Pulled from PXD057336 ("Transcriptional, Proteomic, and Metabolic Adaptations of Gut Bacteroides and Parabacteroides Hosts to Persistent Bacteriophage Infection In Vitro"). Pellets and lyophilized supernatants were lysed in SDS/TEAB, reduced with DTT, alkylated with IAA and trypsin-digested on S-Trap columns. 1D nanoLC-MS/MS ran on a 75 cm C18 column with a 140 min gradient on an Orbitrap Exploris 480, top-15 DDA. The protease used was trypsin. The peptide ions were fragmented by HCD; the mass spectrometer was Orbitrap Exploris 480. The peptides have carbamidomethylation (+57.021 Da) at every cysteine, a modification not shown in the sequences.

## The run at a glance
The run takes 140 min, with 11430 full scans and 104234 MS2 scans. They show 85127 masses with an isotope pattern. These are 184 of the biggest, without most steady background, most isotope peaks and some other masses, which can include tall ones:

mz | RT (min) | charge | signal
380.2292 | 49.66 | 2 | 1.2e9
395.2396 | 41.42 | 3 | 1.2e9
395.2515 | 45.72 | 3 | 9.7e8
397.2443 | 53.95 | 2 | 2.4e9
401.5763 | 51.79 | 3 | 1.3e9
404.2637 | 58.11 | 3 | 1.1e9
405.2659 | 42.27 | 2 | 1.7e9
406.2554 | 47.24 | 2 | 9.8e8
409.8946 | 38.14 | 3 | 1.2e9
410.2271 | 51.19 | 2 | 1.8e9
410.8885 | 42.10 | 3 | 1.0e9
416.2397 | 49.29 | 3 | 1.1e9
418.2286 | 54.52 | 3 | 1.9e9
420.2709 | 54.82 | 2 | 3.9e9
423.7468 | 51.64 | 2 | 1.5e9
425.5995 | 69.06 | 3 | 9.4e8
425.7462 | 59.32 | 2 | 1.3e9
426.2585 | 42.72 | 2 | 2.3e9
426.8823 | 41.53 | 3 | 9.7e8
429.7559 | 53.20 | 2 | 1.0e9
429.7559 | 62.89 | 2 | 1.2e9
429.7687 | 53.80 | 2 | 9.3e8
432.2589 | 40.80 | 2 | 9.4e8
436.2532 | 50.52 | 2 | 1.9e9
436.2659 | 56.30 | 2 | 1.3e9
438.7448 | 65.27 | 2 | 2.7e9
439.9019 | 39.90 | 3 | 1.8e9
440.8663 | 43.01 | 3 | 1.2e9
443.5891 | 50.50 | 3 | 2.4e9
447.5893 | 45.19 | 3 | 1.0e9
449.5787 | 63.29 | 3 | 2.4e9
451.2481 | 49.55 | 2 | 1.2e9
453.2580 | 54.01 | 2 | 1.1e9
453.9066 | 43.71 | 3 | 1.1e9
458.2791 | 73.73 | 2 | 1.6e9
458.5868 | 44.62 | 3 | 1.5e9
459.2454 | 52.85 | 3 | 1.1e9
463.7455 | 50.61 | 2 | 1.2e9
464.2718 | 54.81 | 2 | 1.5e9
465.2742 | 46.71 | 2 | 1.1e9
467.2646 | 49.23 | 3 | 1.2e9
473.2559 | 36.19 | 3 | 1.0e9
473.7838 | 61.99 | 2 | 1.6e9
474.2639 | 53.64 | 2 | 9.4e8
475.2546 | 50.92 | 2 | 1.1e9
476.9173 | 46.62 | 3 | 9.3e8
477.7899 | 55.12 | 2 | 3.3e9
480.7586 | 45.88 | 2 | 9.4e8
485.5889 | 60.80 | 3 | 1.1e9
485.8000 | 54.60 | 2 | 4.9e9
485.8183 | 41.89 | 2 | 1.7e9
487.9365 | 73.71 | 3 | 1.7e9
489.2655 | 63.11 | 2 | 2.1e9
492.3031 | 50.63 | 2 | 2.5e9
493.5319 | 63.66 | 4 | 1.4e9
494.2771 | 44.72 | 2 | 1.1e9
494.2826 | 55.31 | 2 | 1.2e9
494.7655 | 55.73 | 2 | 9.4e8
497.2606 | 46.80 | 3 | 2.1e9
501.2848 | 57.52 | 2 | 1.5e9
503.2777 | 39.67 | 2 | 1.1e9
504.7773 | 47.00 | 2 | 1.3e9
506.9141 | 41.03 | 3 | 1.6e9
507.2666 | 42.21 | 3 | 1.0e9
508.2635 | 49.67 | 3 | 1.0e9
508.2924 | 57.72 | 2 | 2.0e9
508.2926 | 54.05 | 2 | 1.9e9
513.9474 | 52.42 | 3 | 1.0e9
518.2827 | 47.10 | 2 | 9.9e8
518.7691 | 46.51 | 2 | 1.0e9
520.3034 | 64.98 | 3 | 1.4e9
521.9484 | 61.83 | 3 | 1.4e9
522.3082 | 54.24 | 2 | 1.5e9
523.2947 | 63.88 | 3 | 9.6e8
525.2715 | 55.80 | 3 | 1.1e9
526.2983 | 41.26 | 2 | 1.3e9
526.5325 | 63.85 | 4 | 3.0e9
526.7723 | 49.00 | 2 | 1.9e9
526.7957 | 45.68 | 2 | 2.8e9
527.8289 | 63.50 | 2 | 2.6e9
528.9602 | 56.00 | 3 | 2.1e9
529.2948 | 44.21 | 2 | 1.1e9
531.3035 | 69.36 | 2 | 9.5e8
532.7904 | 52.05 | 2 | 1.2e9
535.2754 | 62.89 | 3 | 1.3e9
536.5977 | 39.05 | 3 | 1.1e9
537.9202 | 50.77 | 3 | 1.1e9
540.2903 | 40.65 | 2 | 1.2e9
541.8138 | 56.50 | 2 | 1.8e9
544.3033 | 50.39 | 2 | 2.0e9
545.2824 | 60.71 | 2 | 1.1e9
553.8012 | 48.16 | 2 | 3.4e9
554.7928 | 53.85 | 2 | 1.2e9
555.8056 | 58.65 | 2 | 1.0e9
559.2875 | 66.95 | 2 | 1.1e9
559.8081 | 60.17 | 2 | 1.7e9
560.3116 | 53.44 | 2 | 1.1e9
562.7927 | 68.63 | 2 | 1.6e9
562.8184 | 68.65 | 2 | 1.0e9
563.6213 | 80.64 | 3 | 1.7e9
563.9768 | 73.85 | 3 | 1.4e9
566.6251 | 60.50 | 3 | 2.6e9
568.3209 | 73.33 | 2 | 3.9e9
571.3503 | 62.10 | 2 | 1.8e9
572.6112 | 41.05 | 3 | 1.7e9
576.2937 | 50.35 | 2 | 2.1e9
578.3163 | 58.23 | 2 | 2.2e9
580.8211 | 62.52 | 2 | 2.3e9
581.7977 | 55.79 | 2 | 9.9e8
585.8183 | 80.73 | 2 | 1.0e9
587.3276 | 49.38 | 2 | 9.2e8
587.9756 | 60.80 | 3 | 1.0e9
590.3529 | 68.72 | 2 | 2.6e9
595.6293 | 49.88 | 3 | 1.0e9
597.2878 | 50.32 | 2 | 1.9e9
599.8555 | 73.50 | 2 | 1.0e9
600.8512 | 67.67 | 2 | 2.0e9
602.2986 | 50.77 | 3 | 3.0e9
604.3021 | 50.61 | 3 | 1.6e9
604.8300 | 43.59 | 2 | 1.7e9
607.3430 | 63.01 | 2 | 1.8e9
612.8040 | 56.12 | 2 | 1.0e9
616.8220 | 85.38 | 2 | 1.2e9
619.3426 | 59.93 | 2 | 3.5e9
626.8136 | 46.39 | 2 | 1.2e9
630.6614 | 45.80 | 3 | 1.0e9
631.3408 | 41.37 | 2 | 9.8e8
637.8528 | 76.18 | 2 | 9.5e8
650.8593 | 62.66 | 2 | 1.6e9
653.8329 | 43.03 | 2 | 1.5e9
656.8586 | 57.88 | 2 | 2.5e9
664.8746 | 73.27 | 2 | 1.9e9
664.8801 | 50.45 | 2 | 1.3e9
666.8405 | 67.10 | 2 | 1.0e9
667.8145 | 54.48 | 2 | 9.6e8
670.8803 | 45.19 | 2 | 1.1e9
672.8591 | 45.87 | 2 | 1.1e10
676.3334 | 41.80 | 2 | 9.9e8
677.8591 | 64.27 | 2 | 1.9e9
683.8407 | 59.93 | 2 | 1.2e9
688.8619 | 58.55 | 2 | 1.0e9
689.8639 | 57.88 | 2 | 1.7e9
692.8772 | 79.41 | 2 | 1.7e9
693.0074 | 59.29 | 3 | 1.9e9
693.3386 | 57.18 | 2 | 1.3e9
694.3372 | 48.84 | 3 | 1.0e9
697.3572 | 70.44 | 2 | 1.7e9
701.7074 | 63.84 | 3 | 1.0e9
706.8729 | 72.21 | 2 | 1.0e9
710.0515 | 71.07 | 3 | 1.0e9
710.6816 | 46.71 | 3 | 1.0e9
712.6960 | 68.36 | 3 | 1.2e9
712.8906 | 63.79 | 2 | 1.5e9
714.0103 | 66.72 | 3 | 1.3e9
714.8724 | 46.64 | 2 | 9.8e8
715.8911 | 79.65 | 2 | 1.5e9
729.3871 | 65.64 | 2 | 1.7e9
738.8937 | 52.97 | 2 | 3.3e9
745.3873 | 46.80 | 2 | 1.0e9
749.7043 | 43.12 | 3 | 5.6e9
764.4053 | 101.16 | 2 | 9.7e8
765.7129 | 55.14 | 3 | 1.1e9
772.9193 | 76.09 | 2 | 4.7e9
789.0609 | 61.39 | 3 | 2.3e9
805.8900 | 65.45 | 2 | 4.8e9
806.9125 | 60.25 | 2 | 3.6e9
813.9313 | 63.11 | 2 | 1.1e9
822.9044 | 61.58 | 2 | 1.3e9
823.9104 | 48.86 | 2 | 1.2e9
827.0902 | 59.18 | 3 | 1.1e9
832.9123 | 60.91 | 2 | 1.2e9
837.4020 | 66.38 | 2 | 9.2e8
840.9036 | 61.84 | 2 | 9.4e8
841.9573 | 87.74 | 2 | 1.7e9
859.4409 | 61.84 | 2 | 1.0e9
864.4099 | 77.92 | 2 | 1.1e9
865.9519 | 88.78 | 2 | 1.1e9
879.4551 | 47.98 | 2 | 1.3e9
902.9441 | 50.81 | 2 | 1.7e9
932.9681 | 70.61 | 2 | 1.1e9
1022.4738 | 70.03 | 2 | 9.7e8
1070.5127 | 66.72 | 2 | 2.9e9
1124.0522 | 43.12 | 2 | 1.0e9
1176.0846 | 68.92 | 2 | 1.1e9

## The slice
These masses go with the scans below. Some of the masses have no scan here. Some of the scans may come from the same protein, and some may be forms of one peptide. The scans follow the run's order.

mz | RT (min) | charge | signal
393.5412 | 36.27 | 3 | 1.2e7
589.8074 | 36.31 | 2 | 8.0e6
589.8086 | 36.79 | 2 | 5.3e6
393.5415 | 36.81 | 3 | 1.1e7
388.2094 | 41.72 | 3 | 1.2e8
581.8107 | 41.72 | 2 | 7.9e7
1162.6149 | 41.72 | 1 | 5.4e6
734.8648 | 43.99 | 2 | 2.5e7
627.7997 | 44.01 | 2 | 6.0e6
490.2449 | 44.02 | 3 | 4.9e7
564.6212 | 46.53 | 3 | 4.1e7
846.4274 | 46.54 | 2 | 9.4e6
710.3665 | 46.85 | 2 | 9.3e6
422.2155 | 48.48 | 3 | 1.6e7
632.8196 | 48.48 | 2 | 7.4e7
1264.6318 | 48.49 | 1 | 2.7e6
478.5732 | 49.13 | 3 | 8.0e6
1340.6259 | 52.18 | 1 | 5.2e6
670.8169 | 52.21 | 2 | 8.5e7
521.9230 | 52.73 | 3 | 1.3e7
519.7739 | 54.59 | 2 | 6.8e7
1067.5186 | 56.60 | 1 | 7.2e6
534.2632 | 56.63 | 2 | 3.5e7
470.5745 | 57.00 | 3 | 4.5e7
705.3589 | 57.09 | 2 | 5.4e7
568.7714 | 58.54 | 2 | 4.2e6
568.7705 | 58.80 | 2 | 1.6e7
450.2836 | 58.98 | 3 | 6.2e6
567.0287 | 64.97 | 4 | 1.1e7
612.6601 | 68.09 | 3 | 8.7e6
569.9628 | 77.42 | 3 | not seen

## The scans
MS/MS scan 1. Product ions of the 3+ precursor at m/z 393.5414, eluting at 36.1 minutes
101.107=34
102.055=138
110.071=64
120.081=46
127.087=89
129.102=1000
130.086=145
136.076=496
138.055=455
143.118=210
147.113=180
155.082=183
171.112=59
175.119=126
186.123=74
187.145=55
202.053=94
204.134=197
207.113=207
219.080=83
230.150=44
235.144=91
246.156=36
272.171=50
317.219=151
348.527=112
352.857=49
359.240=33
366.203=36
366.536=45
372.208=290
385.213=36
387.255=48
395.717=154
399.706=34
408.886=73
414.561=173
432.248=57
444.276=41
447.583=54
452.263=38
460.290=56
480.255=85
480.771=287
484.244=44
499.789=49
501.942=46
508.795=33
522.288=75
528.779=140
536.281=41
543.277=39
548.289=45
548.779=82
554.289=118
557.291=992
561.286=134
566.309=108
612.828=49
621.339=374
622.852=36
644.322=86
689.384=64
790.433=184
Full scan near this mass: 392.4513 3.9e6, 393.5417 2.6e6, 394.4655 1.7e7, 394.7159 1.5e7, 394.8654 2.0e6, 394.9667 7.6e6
Call: AM[+15.9949]GITKEDIGK [99%]
Assigned peaks: 147.11 (y1 +K) | 204.13 (y2 +G) | 317.22 (y3 +I) | 432.25 (y4 +D) | 561.29 (y5 +E) | 689.38 (y6 +K) | 790.43 (y7 +T) | 395.72 (y7 2+) | 452.26 (y8 2+ +I) | 480.77 (y9 2+ +G) | 554.29 (y10 2+ +M[+15.9949]) | 219.08 (b2 +AM[+15.9949]) | 129.10 (y1-H2O) | 130.09 (y1-NH3) | 186.12 (y2-H2O) | 543.28 (y5-H2O) | 522.29 (y10-CH4SO 2+) | 155.08 (b2-CH4SO) | 372.21 (prec-CH4SO 3+) | 101.11 (imm K) | 102.06 (imm E)

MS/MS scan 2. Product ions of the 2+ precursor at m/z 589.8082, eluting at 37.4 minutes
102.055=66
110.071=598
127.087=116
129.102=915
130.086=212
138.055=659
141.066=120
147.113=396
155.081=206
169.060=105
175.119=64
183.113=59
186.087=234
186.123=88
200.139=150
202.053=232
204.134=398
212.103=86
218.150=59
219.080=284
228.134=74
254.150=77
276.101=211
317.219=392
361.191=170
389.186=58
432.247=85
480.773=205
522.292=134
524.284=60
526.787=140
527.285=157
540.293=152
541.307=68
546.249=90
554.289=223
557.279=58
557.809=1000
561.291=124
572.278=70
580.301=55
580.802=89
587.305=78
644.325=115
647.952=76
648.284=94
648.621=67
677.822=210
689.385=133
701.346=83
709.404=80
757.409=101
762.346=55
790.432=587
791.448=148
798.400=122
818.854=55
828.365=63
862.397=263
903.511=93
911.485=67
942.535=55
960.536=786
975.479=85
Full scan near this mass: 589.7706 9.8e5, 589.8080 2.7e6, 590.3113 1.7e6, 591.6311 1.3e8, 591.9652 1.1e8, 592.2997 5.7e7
The same neutral mass as scan 1, at another charge. The peaks in common include that scan's y2, y3, y4, y5, y6, y7, y9 2+ and y10 2+.
Call: AM[+15.9949]GITKEDIGK [99%]
Assigned peaks: 147.11 (y1 +K) | 204.13 (y2 +G) | 317.22 (y3 +I) | 432.25 (y4 +D) | 561.29 (y5 +E) | 689.39 (y6 +K) | 790.43 (y7 +T) | 903.51 (y8 +I) | 960.54 (y9 +G) | 480.77 (y9 2+) | 554.29 (y10 2+ +M[+15.9949]) | 219.08 (b2 +AM[+15.9949]) | 276.10 (b3 +G) | 389.19 (b4 +I) | 862.40 (b8) | 975.48 (b9 +I) | 129.10 (y1-H2O) | 130.09 (y1-NH3) | 186.12 (y2-H2O) | 522.29 (y10-CH4SO 2+) | 155.08 (b2-CH4SO) | 212.10 (b3-CH4SO) | 798.40 (b8-CH4SO) | 911.49 (b9-CH4SO) | 361.19 (a4) | 557.81 (prec-CH4SO 2+) | 580.80 (prec-H2O 2+) | 102.06 (imm E)

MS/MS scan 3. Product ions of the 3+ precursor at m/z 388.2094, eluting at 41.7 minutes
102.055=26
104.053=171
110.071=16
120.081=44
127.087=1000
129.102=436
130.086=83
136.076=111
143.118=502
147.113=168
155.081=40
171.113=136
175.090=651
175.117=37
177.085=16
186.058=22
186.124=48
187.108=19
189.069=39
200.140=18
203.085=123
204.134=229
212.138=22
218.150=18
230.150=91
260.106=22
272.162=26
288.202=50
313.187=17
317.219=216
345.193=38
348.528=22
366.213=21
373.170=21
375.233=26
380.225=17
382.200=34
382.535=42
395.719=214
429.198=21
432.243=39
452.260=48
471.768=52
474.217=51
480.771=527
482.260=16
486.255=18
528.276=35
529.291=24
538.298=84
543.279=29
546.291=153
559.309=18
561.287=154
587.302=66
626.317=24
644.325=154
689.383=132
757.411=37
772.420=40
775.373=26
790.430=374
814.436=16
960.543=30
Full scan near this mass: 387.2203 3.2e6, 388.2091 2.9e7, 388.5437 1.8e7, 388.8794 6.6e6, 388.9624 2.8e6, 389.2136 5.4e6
Relative to scan 2, this peptide measures about 16.00 Da lighter. Recurring here: that scan's y2, y3, y4, y5, y6, y7, y9 and y9 2+. Shifted by that mass, divided by the ion's charge: that scan's b2 to 203.09, b3 to 260.11, y10 2+ to 546.29.
Call: AMGITKEDIGK [99%]
Assigned peaks: 147.11 (y1 +K) | 204.13 (y2 +G) | 317.22 (y3 +I) | 432.24 (y4 +D) | 561.29 (y5 +E) | 689.38 (y6 +K) | 345.19 (y6 2+) | 790.43 (y7 +T) | 395.72 (y7 2+) | 452.26 (y8 2+ +I) | 960.54 (y9 +G) | 480.77 (y9 2+) | 546.29 (y10 2+ +M) | 203.09 (b2 +AM) | 260.11 (b3 +G) | 129.10 (y1-H2O) | 130.09 (y1-NH3) | 186.12 (y2-H2O) | 187.11 (y2-NH3) | 543.28 (y5-H2O) | 772.42 (y7-H2O) | 471.77 (y9-H2O 2+) | 175.09 (a2) | 382.54 (prec-NH3 3+) | 143.12 (int(GI-CO)) | 171.11 (int(GI)) | 189.07 (int(MG)) | 212.14 (int(TK-H2O)) | 230.15 (int(TK)) | 272.16 (int(GIT)) | 373.17 (int(KED)) | 474.22 (int(TKED)) | 486.26 (int(KEDI)) | 102.06 (imm E) | 104.05 (imm M)

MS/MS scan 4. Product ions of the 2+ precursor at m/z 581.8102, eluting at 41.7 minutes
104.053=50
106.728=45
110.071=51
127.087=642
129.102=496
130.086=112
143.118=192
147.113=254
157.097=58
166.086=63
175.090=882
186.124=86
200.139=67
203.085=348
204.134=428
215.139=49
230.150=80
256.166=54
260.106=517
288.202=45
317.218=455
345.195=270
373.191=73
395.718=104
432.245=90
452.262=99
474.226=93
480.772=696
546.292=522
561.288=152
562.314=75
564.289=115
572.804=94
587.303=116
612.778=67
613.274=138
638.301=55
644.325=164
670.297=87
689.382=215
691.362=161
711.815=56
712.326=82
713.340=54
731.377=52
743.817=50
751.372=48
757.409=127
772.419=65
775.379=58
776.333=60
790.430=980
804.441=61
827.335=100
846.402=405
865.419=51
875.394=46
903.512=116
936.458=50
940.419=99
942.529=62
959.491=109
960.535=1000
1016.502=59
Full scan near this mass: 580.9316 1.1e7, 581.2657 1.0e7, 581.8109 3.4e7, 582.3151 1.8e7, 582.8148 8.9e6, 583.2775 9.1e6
Same neutral mass as scan 3, in a different charge state and at about the same time. Recurring here: scan 3's y6, y6 2+, y7, y7 2+, y8 2+, y9, y9 2+ and y10 2+.
Call: AMGITKEDIGK [99%]
Assigned peaks: 147.11 (y1 +K) | 204.13 (y2 +G) | 317.22 (y3 +I) | 432.25 (y4 +D) | 561.29 (y5 +E) | 689.38 (y6 +K) | 345.20 (y6 2+) | 790.43 (y7 +T) | 395.72 (y7 2+) | 903.51 (y8 +I) | 452.26 (y8 2+) | 960.54 (y9 +G) | 480.77 (y9 2+) | 546.29 (y10 2+ +M) | 203.09 (b2 +AM) | 260.11 (b3 +G) | 373.19 (b4 +I) | 731.38 (b7 +TKE) | 846.40 (b8 +D) | 959.49 (b9 +I) | 1016.50 (b10 +G) | 129.10 (y1-H2O) | 130.09 (y1-NH3) | 186.12 (y2-H2O) | 772.42 (y7-H2O) | 942.53 (y9-H2O) | 175.09 (a2) | 572.80 (prec-H2O 2+) | 215.14 (int(IT)) | 230.15 (int(TK)) | 104.05 (imm M)
Probable co-eluting peptide: IEGHTECLIESAKEK/3 at m/z 581.96, with 691.36 (y6) | 804.44 (y7) | 827.34 (b7) | 940.42 (b8)

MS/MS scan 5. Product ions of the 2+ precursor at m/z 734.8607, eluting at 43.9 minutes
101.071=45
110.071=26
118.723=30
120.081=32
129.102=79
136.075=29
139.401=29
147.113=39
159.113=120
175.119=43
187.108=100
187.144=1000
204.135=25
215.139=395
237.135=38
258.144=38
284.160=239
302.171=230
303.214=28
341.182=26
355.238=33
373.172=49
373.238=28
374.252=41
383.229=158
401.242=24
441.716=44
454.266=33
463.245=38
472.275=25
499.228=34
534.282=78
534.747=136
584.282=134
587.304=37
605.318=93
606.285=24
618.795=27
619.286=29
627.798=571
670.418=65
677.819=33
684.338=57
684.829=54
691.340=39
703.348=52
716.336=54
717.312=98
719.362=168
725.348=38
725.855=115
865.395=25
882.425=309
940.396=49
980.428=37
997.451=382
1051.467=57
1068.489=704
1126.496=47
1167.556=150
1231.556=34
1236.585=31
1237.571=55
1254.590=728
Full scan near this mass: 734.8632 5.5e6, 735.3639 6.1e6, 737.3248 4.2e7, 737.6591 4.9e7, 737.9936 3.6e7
Call: TISVADYNAACRK [90%]
Assigned peaks: 147.11 (y1 +K) | 303.21 (y2 +R) | 463.25 (y3 +C) | 534.28 (y4 +A) | 605.32 (y5 +A) | 719.36 (y6 +N) | 882.43 (y7 +Y) | 441.72 (y7 2+) | 997.45 (y8 +D) | 499.23 (y8 2+) | 1068.49 (y9 +A) | 534.75 (y9 2+) | 1167.56 (y10 +V) | 584.28 (y10 2+) | 1254.59 (y11 +S) | 627.80 (y11 2+) | 684.34 (y12 2+ +I) | 215.14 (b2 +TI) | 302.17 (b3 +S) | 401.24 (b4 +V) | 472.28 (b5 +A) | 587.30 (b6 +D) | 129.10 (y1-H2O) | 865.40 (y7-NH3) | 980.43 (y8-NH3) | 1051.47 (y9-NH3) | 1236.59 (y11-H2O) | 1237.57 (y11-NH3) | 618.80 (y11-H2O 2+) | 619.29 (y11-NH3 2+) | 284.16 (b3-H2O) | 383.23 (b4-H2O) | 454.27 (b5-H2O) | 187.14 (a2) | 725.86 (prec-H2O 2+) | 159.11 (int(SV-CO)) | 187.11 (int(SV)) | 258.14 (int(SVA)) | 373.17 (int(SVAD)) | 136.08 (imm Y)

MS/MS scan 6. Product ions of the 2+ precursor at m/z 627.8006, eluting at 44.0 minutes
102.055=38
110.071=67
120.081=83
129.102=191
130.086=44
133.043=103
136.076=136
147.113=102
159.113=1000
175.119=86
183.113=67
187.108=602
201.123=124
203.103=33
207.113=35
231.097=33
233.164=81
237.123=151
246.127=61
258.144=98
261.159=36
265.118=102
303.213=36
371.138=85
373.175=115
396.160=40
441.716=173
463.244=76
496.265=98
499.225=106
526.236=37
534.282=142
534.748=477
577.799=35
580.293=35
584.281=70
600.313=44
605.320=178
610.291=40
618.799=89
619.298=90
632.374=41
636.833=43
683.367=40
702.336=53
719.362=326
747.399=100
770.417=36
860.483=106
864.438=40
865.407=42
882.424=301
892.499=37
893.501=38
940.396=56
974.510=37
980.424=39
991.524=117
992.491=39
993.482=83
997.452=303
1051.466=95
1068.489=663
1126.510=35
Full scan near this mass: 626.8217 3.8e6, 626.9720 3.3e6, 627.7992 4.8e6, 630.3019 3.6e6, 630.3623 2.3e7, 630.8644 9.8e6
Compared with scan 5, the neutral mass is about 214.12 Da lighter. The two peak together, so the shorter may have broken off the longer in the ion source. Shared peaks include that scan's y6, y7, y7 2+, y8, y8 2+, y9, y9 2+ and y10 2+. Moved by the same mass: that scan's b6 to 373.18 (b4 here).
Call: SVADYNAACRK [99%]
Assigned peaks: 147.11 (y1 +K) | 303.21 (y2 +R) | 463.24 (y3 +C) | 534.28 (y4 +A) | 605.32 (y5 +A) | 719.36 (y6 +N) | 882.42 (y7 +Y) | 441.72 (y7 2+) | 997.45 (y8 +D) | 499.23 (y8 2+) | 1068.49 (y9 +A) | 534.75 (y9 2+) | 584.28 (y10 2+ +V) | 187.11 (b2 +SV) | 258.14 (b3 +A) | 373.18 (b4 +D) | 129.10 (y1-H2O) | 130.09 (y1-NH3) | 702.34 (y6-NH3) | 980.42 (y8-NH3) | 1051.47 (y9-NH3) | 526.24 (y9-NH3 2+) | 159.11 (a2) | 618.80 (prec-H2O 2+) | 133.04 (imm C(cam)) | 136.08 (imm Y) | 619.30 (prec-H2O 2+ isotope)

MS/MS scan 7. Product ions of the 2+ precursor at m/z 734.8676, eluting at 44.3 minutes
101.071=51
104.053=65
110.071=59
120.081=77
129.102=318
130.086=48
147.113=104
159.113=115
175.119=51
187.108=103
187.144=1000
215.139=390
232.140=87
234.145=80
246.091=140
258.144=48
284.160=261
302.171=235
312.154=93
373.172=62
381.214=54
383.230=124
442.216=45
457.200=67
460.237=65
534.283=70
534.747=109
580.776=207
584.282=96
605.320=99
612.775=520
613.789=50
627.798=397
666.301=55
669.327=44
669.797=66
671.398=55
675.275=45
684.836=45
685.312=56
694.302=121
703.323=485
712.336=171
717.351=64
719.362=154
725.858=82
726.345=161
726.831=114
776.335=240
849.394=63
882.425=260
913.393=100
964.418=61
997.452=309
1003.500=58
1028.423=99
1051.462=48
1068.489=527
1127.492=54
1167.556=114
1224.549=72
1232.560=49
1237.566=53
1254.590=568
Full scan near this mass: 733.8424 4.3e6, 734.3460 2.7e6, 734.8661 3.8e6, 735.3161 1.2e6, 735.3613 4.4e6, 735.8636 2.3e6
The same precursor as scan 5 and at about the same time. The peaks in common include that scan's y7, y8, y9, y9 2+, y10, y10 2+, y11 and y11 2+.
Call: TISVADYNAACRK [99%]
Assigned peaks: 147.11 (y1 +K) | 534.28 (y4 +ACR) | 605.32 (y5 +A) | 719.36 (y6 +N) | 882.43 (y7 +Y) | 997.45 (y8 +D) | 1068.49 (y9 +A) | 534.75 (y9 2+) | 1167.56 (y10 +V) | 584.28 (y10 2+) | 1254.59 (y11 +S) | 627.80 (y11 2+) | 215.14 (b2 +TI) | 302.17 (b3 +S) | 129.10 (y1-H2O) | 130.09 (y1-NH3) | 1051.46 (y9-NH3) | 1237.57 (y11-NH3) | 284.16 (b3-H2O) | 383.23 (b4-H2O) | 187.14 (a2) | 725.86 (prec-H2O 2+) | 726.35 (prec-NH3 2+) | 159.11 (int(SV-CO)) | 187.11 (int(SV)) | 258.14 (int(SVA)) | 373.17 (int(SVAD))

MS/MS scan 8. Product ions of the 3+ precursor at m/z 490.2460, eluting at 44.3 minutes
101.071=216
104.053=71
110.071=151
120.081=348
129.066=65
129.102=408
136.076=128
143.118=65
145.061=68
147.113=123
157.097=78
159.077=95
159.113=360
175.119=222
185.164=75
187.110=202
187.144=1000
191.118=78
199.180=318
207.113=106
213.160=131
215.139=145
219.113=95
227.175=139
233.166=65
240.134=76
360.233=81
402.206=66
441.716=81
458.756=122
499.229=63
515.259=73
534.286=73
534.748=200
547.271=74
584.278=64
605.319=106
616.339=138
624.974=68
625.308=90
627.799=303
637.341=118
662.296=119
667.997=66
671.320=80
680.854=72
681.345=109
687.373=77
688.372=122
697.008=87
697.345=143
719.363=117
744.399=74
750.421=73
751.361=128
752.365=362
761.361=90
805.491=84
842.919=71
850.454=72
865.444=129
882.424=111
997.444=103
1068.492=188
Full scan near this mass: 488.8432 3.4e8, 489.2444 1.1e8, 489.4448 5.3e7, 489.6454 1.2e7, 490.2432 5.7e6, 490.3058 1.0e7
Same neutral mass as scan 7, in a different charge state and at about the same time. Shared peaks include scan 7's y5, y6, y7, y8, y9, y9 2+, y10 2+ and y11 2+.
Call: TISVADYNAACRK [99%]
Assigned peaks: 147.11 (y1 +K) | 534.29 (y4 +ACR) | 605.32 (y5 +A) | 719.36 (y6 +N) | 882.42 (y7 +Y) | 441.72 (y7 2+) | 997.44 (y8 +D) | 499.23 (y8 2+) | 1068.49 (y9 +A) | 534.75 (y9 2+) | 584.28 (y10 2+ +V) | 627.80 (y11 2+ +S) | 215.14 (b2 +TI) | 129.10 (y1-H2O) | 187.14 (a2) | 136.08 (imm Y)

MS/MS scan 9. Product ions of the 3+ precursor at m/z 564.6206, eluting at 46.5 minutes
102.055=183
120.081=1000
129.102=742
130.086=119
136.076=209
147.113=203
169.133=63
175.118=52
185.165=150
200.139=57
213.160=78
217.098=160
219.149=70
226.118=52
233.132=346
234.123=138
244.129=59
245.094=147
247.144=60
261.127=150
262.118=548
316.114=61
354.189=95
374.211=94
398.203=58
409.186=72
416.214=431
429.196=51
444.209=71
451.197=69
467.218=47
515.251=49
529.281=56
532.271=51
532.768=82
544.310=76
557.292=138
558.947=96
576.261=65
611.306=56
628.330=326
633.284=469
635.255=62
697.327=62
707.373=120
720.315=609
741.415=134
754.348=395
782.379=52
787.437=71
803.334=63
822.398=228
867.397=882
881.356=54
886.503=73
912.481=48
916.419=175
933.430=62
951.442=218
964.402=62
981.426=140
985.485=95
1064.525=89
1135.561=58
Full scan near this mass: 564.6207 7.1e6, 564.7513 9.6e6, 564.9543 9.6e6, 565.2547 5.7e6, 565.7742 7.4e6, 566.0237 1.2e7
Call: KAEDIALEDYKPGDK [99%]
Assigned peaks: 147.11 (y1 +K) | 416.21 (y4 +PGD) | 544.31 (y5 +K) | 707.37 (y6 +Y) | 354.19 (y6 2+) | 822.40 (y7 +D) | 951.44 (y8 +E) | 1064.53 (y9 +L) | 532.77 (y9 2+) | 1135.56 (y10 +A) | 782.38 (y14 2+) | 200.14 (b2 +KA) | 444.21 (b4 +ED) | 557.29 (b5 +I) | 628.33 (b6 +A) | 741.42 (b7 +L) | 985.49 (b9 +ED) | 129.10 (y1-H2O) | 130.09 (y1-NH3) | 244.13 (y2-H2O) | 398.20 (y4-H2O) | 933.43 (y8-H2O) | 467.22 (y8-H2O 2+) | 611.31 (b6-NH3) | 558.95 (prec-NH3 3+) | 316.11 (int(AED)) | 429.20 (int(AEDI)) | 102.06 (imm E) | 136.08 (imm Y)
Probable co-eluting peptide: FNFSGGDQEK/2 at m/z 564.75, with 262.12 (b2) | 409.19 (b3) | 576.26 (y5) | 633.28 (y6) | 720.32 (y7) | 981.43 (y9)

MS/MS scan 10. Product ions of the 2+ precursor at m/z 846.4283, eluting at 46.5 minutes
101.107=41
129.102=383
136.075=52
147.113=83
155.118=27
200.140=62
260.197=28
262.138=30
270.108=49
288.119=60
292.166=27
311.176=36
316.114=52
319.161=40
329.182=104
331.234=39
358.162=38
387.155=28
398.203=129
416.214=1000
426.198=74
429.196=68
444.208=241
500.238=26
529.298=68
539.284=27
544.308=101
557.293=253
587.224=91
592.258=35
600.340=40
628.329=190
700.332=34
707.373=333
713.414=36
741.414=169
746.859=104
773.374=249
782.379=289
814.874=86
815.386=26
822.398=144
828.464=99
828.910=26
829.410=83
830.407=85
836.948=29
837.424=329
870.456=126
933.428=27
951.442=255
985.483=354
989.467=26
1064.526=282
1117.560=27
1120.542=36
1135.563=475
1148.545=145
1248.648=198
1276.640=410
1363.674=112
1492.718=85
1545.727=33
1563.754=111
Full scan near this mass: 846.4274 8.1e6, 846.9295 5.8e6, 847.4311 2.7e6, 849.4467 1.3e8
Same neutral mass as scan 9, at another charge and at about the same time. The peaks in common include scan 9's y4, y5, y6, y7, y8, y9, y10 and y14 2+.
Call: KAEDIALEDYKPGDK [99%]
Assigned peaks: 147.11 (y1 +K) | 262.14 (y2 +D) | 319.16 (y3 +G) | 416.21 (y4 +P) | 544.31 (y5 +K) | 707.37 (y6 +Y) | 822.40 (y7 +D) | 951.44 (y8 +E) | 1064.53 (y9 +L) | 1135.56 (y10 +A) | 1248.65 (y11 +I) | 1363.67 (y12 +D) | 1492.72 (y13 +E) | 746.86 (y13 2+) | 1563.75 (y14 +A) | 782.38 (y14 2+) | 200.14 (b2 +KA) | 329.18 (b3 +E) | 444.21 (b4 +D) | 557.29 (b5 +I) | 628.33 (b6 +A) | 741.41 (b7 +L) | 870.46 (b8 +E) | 985.48 (b9 +D) | 1148.55 (b10 +Y) | 1276.64 (b11 +K) | 773.37 (b14 2+ +PGD) | 129.10 (y1-H2O) | 398.20 (y4-H2O) | 933.43 (y8-H2O) | 1117.56 (y10-H2O) | 426.20 (b4-H2O) | 539.28 (b5-H2O) | 101.11 (a1) | 529.30 (a5) | 713.41 (a7) | 837.42 (prec-H2O 2+) | 270.11 (int(PGD)) | 292.17 (int(YK)) | 316.11 (int(AED)) | 358.16 (int(EDI)) | 429.20 (int(AEDI)) | 136.08 (imm Y)

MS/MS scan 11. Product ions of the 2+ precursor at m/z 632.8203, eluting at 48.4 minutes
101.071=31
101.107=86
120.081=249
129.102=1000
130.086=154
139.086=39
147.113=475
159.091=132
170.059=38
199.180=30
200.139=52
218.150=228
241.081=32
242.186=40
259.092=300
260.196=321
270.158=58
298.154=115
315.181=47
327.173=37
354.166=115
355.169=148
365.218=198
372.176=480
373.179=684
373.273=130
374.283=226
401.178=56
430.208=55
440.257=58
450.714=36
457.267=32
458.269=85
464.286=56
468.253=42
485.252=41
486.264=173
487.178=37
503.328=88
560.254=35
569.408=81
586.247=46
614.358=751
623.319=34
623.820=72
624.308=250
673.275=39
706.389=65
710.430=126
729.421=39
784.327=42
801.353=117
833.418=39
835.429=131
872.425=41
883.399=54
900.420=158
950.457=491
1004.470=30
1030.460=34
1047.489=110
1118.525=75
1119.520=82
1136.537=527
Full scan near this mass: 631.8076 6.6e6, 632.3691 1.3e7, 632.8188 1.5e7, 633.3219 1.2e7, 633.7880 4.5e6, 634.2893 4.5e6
Call: KWDENQVFAK [99%]
Assigned peaks: 147.11 (y1 +K) | 218.15 (y2 +A) | 365.22 (y3 +F) | 464.29 (y4 +V) | 706.39 (y6 +NQ) | 835.43 (y7 +E) | 950.46 (y8 +D) | 1136.54 (y9 +W) | 315.18 (b2 +KW) | 430.21 (b3 +D) | 801.35 (b6 +ENQ) | 401.18 (b6 2+) | 900.42 (b7 +V) | 450.71 (b7 2+) | 1047.49 (b8 +F) | 1118.53 (b9 +A) | 129.10 (y1-H2O) | 130.09 (y1-NH3) | 200.14 (y2-H2O) | 1119.52 (y9-NH3) | 560.25 (y9-NH3 2+) | 298.15 (b2-NH3) | 784.33 (b6-NH3) | 883.40 (b7-NH3) | 1030.46 (b8-NH3) | 101.11 (a1) | 872.43 (a7) | 623.82 (prec-H2O 2+) | 624.31 (prec-NH3 2+) | 487.18 (int(DENQ)) | 101.07 (imm Q) | 120.08 (imm F) | 159.09 (imm W)

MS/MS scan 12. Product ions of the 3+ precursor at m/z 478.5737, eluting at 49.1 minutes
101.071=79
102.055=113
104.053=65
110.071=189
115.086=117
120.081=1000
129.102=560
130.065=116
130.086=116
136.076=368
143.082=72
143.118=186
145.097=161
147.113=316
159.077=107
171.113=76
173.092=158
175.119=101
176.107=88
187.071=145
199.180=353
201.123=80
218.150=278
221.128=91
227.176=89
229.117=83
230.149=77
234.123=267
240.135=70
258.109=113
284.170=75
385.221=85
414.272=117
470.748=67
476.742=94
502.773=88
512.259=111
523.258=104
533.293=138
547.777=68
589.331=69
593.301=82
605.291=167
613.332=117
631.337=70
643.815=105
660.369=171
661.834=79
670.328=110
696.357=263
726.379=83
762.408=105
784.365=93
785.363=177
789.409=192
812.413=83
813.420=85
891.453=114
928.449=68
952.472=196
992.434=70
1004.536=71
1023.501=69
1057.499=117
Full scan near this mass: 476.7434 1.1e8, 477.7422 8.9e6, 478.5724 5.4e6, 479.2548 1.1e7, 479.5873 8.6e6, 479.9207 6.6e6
Call: FTKEWEDLTHK [99%]
Assigned peaks: 147.11 (y1 +K) | 284.17 (y2 +H) | 385.22 (y3 +T) | 613.33 (y5 +DL) | 928.45 (y7 +WE) | 1057.50 (y8 +E) | 593.30 (y9 2+ +K) | 643.82 (y10 2+ +T) | 129.10 (y1-H2O) | 130.09 (y1-NH3) | 221.13 (a2) | 102.06 (imm E) | 110.07 (imm H) | 120.08 (imm F)

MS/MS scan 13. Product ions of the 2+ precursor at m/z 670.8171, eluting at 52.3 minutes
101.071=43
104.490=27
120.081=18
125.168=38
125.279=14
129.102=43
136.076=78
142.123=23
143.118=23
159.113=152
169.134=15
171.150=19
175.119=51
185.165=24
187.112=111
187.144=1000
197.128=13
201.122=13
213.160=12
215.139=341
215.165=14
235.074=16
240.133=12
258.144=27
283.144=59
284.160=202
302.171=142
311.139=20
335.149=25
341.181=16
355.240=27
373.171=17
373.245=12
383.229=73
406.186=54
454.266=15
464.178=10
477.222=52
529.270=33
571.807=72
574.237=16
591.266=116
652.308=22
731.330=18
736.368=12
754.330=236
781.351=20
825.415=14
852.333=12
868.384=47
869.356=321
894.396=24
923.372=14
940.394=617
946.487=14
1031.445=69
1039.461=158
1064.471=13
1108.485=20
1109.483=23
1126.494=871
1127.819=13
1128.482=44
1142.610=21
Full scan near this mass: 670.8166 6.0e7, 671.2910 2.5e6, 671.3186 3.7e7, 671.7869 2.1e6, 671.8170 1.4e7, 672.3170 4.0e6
Compared with scan 5, this peptide measures about 128.09 Da lighter. Shared peaks include scan 5's b2 and b3. Moved by the same mass: that scan's y3 to 335.15 (y2 here), y4 to 406.19 (y3 here), y5 to 477.22 (y4 here), y6 to 591.27 (y5 here), y7 to 754.33 (y6 here).
Call: TISVADYNAACR [99%]
Assigned peaks: 175.12 (y1 +R) | 335.15 (y2 +C) | 406.19 (y3 +A) | 477.22 (y4 +A) | 591.27 (y5 +N) | 754.33 (y6 +Y) | 869.36 (y7 +D) | 940.39 (y8 +A) | 1039.46 (y9 +V) | 1126.49 (y10 +S) | 215.14 (b2 +TI) | 302.17 (b3 +S) | 574.24 (y5-NH3) | 852.33 (y7-NH3) | 923.37 (y8-NH3) | 1108.49 (y10-H2O) | 197.13 (b2-H2O) | 284.16 (b3-H2O) | 383.23 (b4-H2O) | 454.27 (b5-H2O) | 187.14 (a2) | 201.12 (int(IS)) | 240.13 (int(SVA-H2O)) | 258.14 (int(SVA)) | 373.17 (int(SVAD)) | 464.18 (int(ADYN)) | 136.08 (imm Y) | 1109.48 (y10-H2O isotope)

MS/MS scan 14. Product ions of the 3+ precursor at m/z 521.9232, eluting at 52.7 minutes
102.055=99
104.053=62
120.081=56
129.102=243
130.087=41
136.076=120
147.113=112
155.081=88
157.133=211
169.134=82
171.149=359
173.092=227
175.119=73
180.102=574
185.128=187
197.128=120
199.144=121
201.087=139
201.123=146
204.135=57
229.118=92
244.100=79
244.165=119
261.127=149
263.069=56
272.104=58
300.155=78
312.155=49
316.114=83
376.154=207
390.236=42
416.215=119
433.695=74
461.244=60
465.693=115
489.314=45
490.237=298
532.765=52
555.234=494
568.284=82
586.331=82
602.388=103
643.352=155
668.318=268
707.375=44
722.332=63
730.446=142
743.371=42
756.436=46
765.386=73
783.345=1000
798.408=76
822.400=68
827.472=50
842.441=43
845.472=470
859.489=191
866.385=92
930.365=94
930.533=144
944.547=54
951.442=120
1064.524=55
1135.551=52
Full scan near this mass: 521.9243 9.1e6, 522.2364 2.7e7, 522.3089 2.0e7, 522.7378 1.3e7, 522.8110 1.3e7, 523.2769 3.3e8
Compared with scan 9, the neutral mass is about 128.09 Da lighter. Recurring here: scan 9's y1, y4, y6, y7, y8, y9, y9 2+ and y10. Shifted by that mass: that scan's b4 to 316.11 (b3 here).
Call: AEDIALEDYKPGDK [90%]
Assigned peaks: 147.11 (y1 +K) | 416.22 (y4 +PGD) | 707.38 (y6 +YK) | 822.40 (y7 +D) | 951.44 (y8 +E) | 1064.52 (y9 +L) | 532.77 (y9 2+) | 1135.55 (y10 +A) | 568.28 (y10 2+) | 201.09 (b2 +AE) | 316.11 (b3 +D) | 129.10 (y1-H2O) | 130.09 (y1-NH3) | 173.09 (a2) | 102.06 (imm E) | 136.08 (imm Y)
Probable co-eluting peptide: LM[+15.9949]DIGCYR/2 at m/z 522.24, with 175.12 (y1) | 261.13 (b2) | 376.15 (b3) | 555.23 (y4) | 668.32 (y5) | 783.35 (y6)

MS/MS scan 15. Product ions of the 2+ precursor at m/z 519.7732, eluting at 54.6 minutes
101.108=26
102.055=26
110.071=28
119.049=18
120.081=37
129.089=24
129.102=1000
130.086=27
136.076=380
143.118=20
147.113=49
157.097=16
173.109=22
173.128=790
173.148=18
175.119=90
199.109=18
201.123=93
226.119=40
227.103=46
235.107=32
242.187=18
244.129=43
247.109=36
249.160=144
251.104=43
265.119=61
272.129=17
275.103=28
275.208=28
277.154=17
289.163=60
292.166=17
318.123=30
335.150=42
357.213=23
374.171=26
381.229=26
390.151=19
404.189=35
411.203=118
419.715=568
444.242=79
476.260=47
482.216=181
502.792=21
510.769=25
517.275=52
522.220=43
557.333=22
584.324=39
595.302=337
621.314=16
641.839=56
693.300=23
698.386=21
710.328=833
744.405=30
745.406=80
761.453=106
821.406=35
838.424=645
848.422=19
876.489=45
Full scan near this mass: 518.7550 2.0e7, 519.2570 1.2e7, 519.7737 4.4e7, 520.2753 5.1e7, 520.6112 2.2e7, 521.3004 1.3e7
Call: SIKDIFCR [99%]
Assigned peaks: 175.12 (y1 +R) | 335.15 (y2 +C) | 482.22 (y3 +F) | 595.30 (y4 +I) | 710.33 (y5 +D) | 838.42 (y6 +K) | 419.72 (y6 2+) | 476.26 (y7 2+ +I) | 201.12 (b2 +SI) | 444.24 (b4 +KD) | 557.33 (b5 +I) | 318.12 (y2-NH3) | 693.30 (y5-NH3) | 821.41 (y6-NH3) | 411.20 (y6-NH3 2+) | 173.13 (a2) | 510.77 (prec-H2O 2+) | 242.19 (int(IK)) | 244.13 (int(KD)) | 357.21 (int(IKD)) | 101.11 (imm K) | 120.08 (imm F)

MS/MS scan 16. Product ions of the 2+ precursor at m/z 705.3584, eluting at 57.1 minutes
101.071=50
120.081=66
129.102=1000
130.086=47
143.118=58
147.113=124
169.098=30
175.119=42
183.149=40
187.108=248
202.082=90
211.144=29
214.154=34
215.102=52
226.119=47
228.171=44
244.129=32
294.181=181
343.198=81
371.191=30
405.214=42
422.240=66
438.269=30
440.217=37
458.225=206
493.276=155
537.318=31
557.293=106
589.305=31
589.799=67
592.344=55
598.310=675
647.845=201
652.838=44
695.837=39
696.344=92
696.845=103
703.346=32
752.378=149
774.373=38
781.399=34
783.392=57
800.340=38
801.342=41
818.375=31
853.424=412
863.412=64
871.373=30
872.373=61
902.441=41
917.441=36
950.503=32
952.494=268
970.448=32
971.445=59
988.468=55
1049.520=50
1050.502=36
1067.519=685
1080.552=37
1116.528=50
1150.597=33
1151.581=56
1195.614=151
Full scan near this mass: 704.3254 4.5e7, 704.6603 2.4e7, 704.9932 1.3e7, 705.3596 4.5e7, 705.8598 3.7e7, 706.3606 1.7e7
Call: DVKDVTCVAQFK [99%]
Assigned peaks: 147.11 (y1 +K) | 294.18 (y2 +F) | 422.24 (y3 +Q) | 493.28 (y4 +A) | 592.34 (y5 +V) | 752.38 (y6 +C) | 853.42 (y7 +T) | 952.49 (y8 +V) | 1067.52 (y9 +D) | 1195.61 (y10 +K) | 598.31 (y10 2+) | 647.85 (y11 2+ +V) | 215.10 (b2 +DV) | 343.20 (b3 +K) | 458.23 (b4 +D) | 557.29 (b5 +V) | 818.38 (b7 +TC) | 917.44 (b8 +V) | 988.47 (b9 +A) | 1116.53 (b10 +Q) | 129.10 (y1-H2O) | 130.09 (y1-NH3) | 405.21 (y3-NH3) | 1050.50 (y9-NH3) | 589.31 (y10-H2O 2+) | 589.80 (y10-NH3 2+) | 440.22 (b4-H2O) | 801.34 (b7-NH3) | 971.45 (b9-NH3) | 187.11 (a2) | 696.85 (prec-NH3 2+) | 228.17 (int(VK)) | 244.13 (int(KD)) | 101.07 (imm Q) | 120.08 (imm F)
Probable co-eluting peptide: GAPIVVAGGYGM[+15.9949]GSR/2 at m/z 704.36, with 175.12 (y1) | 226.12 (b3) | 438.27 (b5) | 800.34 (y8) | 871.37 (y9) | 970.45 (y10)

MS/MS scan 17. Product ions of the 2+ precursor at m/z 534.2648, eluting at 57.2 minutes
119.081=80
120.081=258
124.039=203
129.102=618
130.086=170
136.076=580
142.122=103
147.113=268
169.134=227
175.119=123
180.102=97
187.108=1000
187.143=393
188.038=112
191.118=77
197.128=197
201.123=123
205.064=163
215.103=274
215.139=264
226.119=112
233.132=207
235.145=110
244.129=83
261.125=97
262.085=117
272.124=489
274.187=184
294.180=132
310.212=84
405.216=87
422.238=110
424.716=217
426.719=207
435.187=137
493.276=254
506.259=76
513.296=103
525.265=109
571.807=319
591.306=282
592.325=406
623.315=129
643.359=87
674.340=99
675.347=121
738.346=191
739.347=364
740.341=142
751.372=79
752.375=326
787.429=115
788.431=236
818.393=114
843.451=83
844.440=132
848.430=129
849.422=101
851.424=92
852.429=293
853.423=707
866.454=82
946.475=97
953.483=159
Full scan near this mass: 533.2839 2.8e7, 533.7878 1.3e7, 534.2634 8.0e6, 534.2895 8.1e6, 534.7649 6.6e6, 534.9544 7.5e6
Against scan 16, the neutral mass is about 342.19 Da lighter. Shared peaks include scan 16's b2, y1, y2, y3, y4, y6 and y7.
Call: DVTCVAQFK [99%]
Assigned peaks: 147.11 (y1 +K) | 294.18 (y2 +F) | 422.24 (y3 +Q) | 493.28 (y4 +A) | 752.38 (y6 +CV) | 853.42 (y7 +T) | 215.10 (b2 +DV) | 129.10 (y1-H2O) | 130.09 (y1-NH3) | 405.22 (y3-NH3) | 187.11 (a2) | 120.08 (imm F)

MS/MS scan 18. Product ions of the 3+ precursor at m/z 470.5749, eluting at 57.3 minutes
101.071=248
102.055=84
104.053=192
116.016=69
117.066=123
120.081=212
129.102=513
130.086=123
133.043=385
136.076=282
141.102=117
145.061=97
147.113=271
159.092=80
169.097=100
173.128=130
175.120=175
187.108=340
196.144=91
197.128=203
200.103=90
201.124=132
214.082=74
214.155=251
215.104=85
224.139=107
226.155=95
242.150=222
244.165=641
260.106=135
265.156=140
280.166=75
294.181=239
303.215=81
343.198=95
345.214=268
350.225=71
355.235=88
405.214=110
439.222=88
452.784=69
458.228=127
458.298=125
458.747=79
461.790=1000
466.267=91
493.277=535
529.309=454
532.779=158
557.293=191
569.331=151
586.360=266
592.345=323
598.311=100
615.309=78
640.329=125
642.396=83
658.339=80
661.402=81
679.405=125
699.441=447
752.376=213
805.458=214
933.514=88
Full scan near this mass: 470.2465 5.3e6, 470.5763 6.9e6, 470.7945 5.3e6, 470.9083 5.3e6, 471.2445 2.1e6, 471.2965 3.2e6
Same neutral mass as scan 16, in a different charge state and at about the same time. Shared peaks include that scan's b4, b5, y1, y2, y4, y5, y6 and y10 2+.
Call: DVKDVTCVAQFK [99%]
Assigned peaks: 147.11 (y1 +K) | 294.18 (y2 +F) | 493.28 (y4 +AQ) | 592.35 (y5 +V) | 752.38 (y6 +C) | 598.31 (y10 2+) | 215.10 (b2 +DV) | 343.20 (b3 +K) | 458.23 (b4 +D) | 557.29 (b5 +V) | 658.34 (b6 +T) | 129.10 (y1-H2O) | 130.09 (y1-NH3) | 405.21 (y3-NH3) | 640.33 (b6-H2O) | 187.11 (a2) | 101.07 (imm Q) | 120.08 (imm F) | 133.04 (imm C(cam))
Probable co-eluting peptide: QLLQITPK/2 at m/z 470.80, with 242.15 (b2) | 244.17 (y2) | 345.21 (y3) | 355.24 (b3) | 458.30 (y4) | 699.44 (y6)

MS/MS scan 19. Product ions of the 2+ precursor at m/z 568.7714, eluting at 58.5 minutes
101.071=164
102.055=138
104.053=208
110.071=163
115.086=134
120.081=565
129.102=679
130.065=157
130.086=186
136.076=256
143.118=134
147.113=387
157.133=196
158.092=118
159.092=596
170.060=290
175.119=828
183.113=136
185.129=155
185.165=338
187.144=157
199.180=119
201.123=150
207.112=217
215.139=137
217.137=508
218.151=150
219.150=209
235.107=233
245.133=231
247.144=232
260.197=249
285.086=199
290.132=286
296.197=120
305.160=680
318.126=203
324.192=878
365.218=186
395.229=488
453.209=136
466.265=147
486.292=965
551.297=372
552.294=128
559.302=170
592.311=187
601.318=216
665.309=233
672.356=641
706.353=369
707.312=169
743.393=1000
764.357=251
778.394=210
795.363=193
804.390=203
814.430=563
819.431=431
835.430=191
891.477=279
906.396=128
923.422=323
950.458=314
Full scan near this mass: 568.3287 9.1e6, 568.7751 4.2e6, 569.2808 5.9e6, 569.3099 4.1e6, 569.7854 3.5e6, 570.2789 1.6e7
Compared with scan 11, the neutral mass is about 128.10 Da lighter. The peaks in common include that scan's y1, y2, y3, y7 and y8.
Call: WDENQVFAK [90%]
Assigned peaks: 147.11 (y1 +K) | 218.15 (y2 +A) | 365.22 (y3 +F) | 835.43 (y7) | 950.46 (y8 +D) | 129.10 (y1-H2O) | 130.09 (y1-NH3) | 201.12 (y2-NH3) | 101.07 (imm Q) | 102.06 (imm E) | 120.08 (imm F) | 159.09 (imm W)

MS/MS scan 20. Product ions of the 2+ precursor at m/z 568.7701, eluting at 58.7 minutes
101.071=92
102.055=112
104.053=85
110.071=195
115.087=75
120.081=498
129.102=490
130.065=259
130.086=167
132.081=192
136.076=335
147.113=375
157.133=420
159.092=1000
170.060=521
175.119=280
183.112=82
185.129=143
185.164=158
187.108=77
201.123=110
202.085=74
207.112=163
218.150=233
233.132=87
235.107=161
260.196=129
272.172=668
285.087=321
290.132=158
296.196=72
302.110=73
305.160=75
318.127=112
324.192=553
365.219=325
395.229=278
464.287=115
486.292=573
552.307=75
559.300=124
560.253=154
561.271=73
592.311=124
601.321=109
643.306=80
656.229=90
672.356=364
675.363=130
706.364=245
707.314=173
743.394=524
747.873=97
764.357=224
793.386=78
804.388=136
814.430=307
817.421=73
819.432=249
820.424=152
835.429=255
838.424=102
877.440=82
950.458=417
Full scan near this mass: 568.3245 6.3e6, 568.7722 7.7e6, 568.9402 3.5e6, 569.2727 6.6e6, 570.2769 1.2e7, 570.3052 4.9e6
Same precursor as scan 19 and at about the same time. Shared peaks include that scan's y1, y2, y3, y7 and y8.
Call: WDENQVFAK [99%]
Assigned peaks: 147.11 (y1 +K) | 218.15 (y2 +A) | 365.22 (y3 +F) | 464.29 (y4 +V) | 835.43 (y7 +ENQ) | 950.46 (y8 +D) | 302.11 (b2 +WD) | 129.10 (y1-H2O) | 130.09 (y1-NH3) | 201.12 (y2-NH3) | 817.42 (y7-H2O) | 656.23 (b5-NH3) | 560.25 (prec-NH3 2+) | 101.07 (imm Q) | 102.06 (imm E) | 120.08 (imm F) | 159.09 (imm W)

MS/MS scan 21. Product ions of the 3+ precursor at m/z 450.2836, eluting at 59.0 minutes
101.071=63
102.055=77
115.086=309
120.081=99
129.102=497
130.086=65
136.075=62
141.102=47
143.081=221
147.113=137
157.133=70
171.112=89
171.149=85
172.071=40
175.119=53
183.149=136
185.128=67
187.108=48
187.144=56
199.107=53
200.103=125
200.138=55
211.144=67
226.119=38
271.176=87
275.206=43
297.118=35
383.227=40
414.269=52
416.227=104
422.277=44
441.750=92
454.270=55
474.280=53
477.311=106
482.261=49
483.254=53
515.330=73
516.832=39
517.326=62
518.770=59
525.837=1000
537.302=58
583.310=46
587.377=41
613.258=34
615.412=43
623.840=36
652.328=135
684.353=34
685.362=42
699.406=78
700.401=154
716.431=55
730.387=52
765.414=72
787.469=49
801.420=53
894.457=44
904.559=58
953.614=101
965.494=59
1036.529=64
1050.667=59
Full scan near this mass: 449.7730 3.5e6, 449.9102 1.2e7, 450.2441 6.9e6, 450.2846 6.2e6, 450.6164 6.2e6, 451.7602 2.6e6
Call: AAGVPPLQLINKK [99%]
Assigned peaks: 147.11 (y1 +K) | 275.21 (y2 +K) | 953.61 (y8) | 477.31 (y8 2+) | 1050.67 (y9 +P) | 525.84 (y9 2+) | 143.08 (b2 +AA) | 200.10 (b3 +G) | 129.10 (y1-H2O) | 130.09 (y1-NH3) | 517.33 (y9-NH3 2+) | 115.09 (a2) | 101.07 (imm Q)
Probable co-eluting peptide: TPIAAELDDFKK/3 at m/z 449.91, with 199.11 (b2) | 383.23 (b4) | 422.28 (y3) | 537.30 (y4) | 583.31 (b6) | 652.33 (y5) | 765.41 (y6) | 894.46 (y7) | 965.49 (y8) | 1036.53 (y9)

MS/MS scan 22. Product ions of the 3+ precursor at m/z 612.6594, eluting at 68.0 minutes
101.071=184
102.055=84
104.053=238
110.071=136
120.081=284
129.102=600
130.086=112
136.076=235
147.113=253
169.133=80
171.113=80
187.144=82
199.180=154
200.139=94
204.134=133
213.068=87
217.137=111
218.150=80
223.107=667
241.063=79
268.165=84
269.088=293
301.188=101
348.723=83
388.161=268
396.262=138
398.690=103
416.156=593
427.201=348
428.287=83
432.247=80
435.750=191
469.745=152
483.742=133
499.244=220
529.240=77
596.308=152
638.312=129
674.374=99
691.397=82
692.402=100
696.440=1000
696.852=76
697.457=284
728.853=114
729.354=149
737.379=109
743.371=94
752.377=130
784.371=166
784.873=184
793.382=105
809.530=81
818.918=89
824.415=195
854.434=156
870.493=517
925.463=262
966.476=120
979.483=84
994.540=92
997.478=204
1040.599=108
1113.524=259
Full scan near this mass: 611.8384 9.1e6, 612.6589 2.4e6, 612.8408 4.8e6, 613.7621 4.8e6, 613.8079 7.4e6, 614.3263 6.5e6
Call: KAGWDTHGLPVELGVEK [99%]
Assigned peaks: 147.11 (y1 +K) | 432.25 (y4 +GVE) | 674.37 (y6 +EL) | 870.49 (y8 +PV) | 435.75 (y8 2+) | 1040.60 (y10 +GL) | 818.92 (y15 2+) | 854.43 (y16 2+ +A) | 200.14 (b2 +KA) | 398.69 (b7 2+) | 427.20 (b8 2+ +G) | 966.48 (b9 +L) | 483.74 (b9 2+) | 129.10 (y1-H2O) | 130.09 (y1-NH3) | 120.08 (b3-H2O 2+) | 268.17 (int(GLP)) | 102.06 (imm E) | 110.07 (imm H)

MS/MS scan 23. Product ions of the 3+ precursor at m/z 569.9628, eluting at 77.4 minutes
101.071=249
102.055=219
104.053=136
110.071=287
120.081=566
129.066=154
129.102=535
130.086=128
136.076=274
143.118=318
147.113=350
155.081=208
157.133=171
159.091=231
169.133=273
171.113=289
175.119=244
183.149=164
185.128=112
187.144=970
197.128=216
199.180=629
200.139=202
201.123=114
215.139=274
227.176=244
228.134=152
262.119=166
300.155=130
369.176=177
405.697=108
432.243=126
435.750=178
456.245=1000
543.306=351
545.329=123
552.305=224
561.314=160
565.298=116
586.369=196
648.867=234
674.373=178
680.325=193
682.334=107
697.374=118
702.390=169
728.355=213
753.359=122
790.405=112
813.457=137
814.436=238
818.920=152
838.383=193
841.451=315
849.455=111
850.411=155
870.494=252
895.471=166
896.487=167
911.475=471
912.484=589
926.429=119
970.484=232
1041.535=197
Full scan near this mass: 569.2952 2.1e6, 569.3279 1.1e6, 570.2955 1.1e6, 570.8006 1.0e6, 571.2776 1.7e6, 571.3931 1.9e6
Against scan 22, this peptide measures about 128.09 Da lighter. Recurring here: that scan's y1, y4, y6, y8, y8 2+ and y15 2+. Moved by the same mass, divided by the ion's charge: that scan's b9 to 838.38 (b8 here), y16 2+ to 790.41 (y14 2+ here).
Call: AGWDTHGLPVELGVEK [99%]
Assigned peaks: 147.11 (y1 +K) | 432.24 (y4 +GVE) | 545.33 (y5 +L) | 674.37 (y6 +E) | 870.49 (y8 +PV) | 435.75 (y8 2+) | 697.37 (y13 2+) | 790.41 (y14 2+ +W) | 818.92 (y15 2+ +G) | 129.07 (b2 +AG) | 838.38 (b8) | 129.10 (y1-H2O) | 130.09 (y1-NH3) | 101.07 (a2) | 102.06 (imm E) | 110.07 (imm H) | 159.09 (imm W)
Probable co-eluting peptide: VAELYAAFEK/2 at m/z 570.80, with 171.11 (b2) | 300.16 (b3) | 565.30 (y5) | 841.45 (y7) | 970.48 (y8)

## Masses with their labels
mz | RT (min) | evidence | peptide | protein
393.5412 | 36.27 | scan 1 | AM[+15.9949]GITKEDIGK | ileS
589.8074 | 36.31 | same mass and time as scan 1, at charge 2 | AM[+15.9949]GITKEDIGK | ileS
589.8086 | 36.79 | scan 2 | AM[+15.9949]GITKEDIGK | ileS
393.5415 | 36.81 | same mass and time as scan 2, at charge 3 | AM[+15.9949]GITKEDIGK | ileS
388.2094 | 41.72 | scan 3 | AMGITKEDIGK | ileS
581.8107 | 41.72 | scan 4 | AMGITKEDIGK | ileS
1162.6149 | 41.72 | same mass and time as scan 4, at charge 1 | AMGITKEDIGK | ileS
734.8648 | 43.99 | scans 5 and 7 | TISVADYNAACRK | ileS
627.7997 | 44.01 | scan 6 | SVADYNAACRK | ileS
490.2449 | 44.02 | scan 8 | TISVADYNAACRK | ileS
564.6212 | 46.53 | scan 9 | KAEDIALEDYKPGDK | ileS
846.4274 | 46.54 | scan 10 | KAEDIALEDYKPGDK | ileS
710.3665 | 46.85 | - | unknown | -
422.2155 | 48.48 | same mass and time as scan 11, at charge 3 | KWDENQVFAK | ileS
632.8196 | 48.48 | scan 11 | KWDENQVFAK | ileS
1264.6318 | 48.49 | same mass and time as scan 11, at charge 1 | KWDENQVFAK | ileS
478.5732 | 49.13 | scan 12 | FTKEWEDLTHK | ileS
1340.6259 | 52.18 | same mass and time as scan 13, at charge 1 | TISVADYNAACR | ileS
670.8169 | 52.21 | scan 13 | TISVADYNAACR | ileS
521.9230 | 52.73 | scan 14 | AEDIALEDYKPGDK | ileS
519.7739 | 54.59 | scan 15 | SIKDIFCR | ileS
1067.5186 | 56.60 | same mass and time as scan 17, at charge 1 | DVTCVAQFK | ileS
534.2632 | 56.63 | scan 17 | DVTCVAQFK | ileS
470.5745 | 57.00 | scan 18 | DVKDVTCVAQFK | ileS
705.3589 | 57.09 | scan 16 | DVKDVTCVAQFK | ileS
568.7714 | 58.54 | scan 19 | WDENQVFAK | ileS
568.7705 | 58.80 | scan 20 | WDENQVFAK | ileS
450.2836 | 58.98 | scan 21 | AAGVPPLQLINKK | ileS
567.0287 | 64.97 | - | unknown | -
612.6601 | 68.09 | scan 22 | KAGWDTHGLPVELGVEK | ileS
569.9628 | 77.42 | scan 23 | AGWDTHGLPVELGVEK | ileS

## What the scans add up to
- Scans 1, 2, 3, 4, 5, 6, 7, 8, 9, 10, 11, 12, 13, 14, 15, 16, 17, 18, 19, 20, 21, 22 and 23: 15 peptides of Isoleucine--tRNA ligase (ileS, A0A6N2TT18, Bacteroides intestinalis). These scans cover residues 23-32, 65-72, 84-124, 129-139, 204-215, 285-299 and 366-378 of its 1141 residues.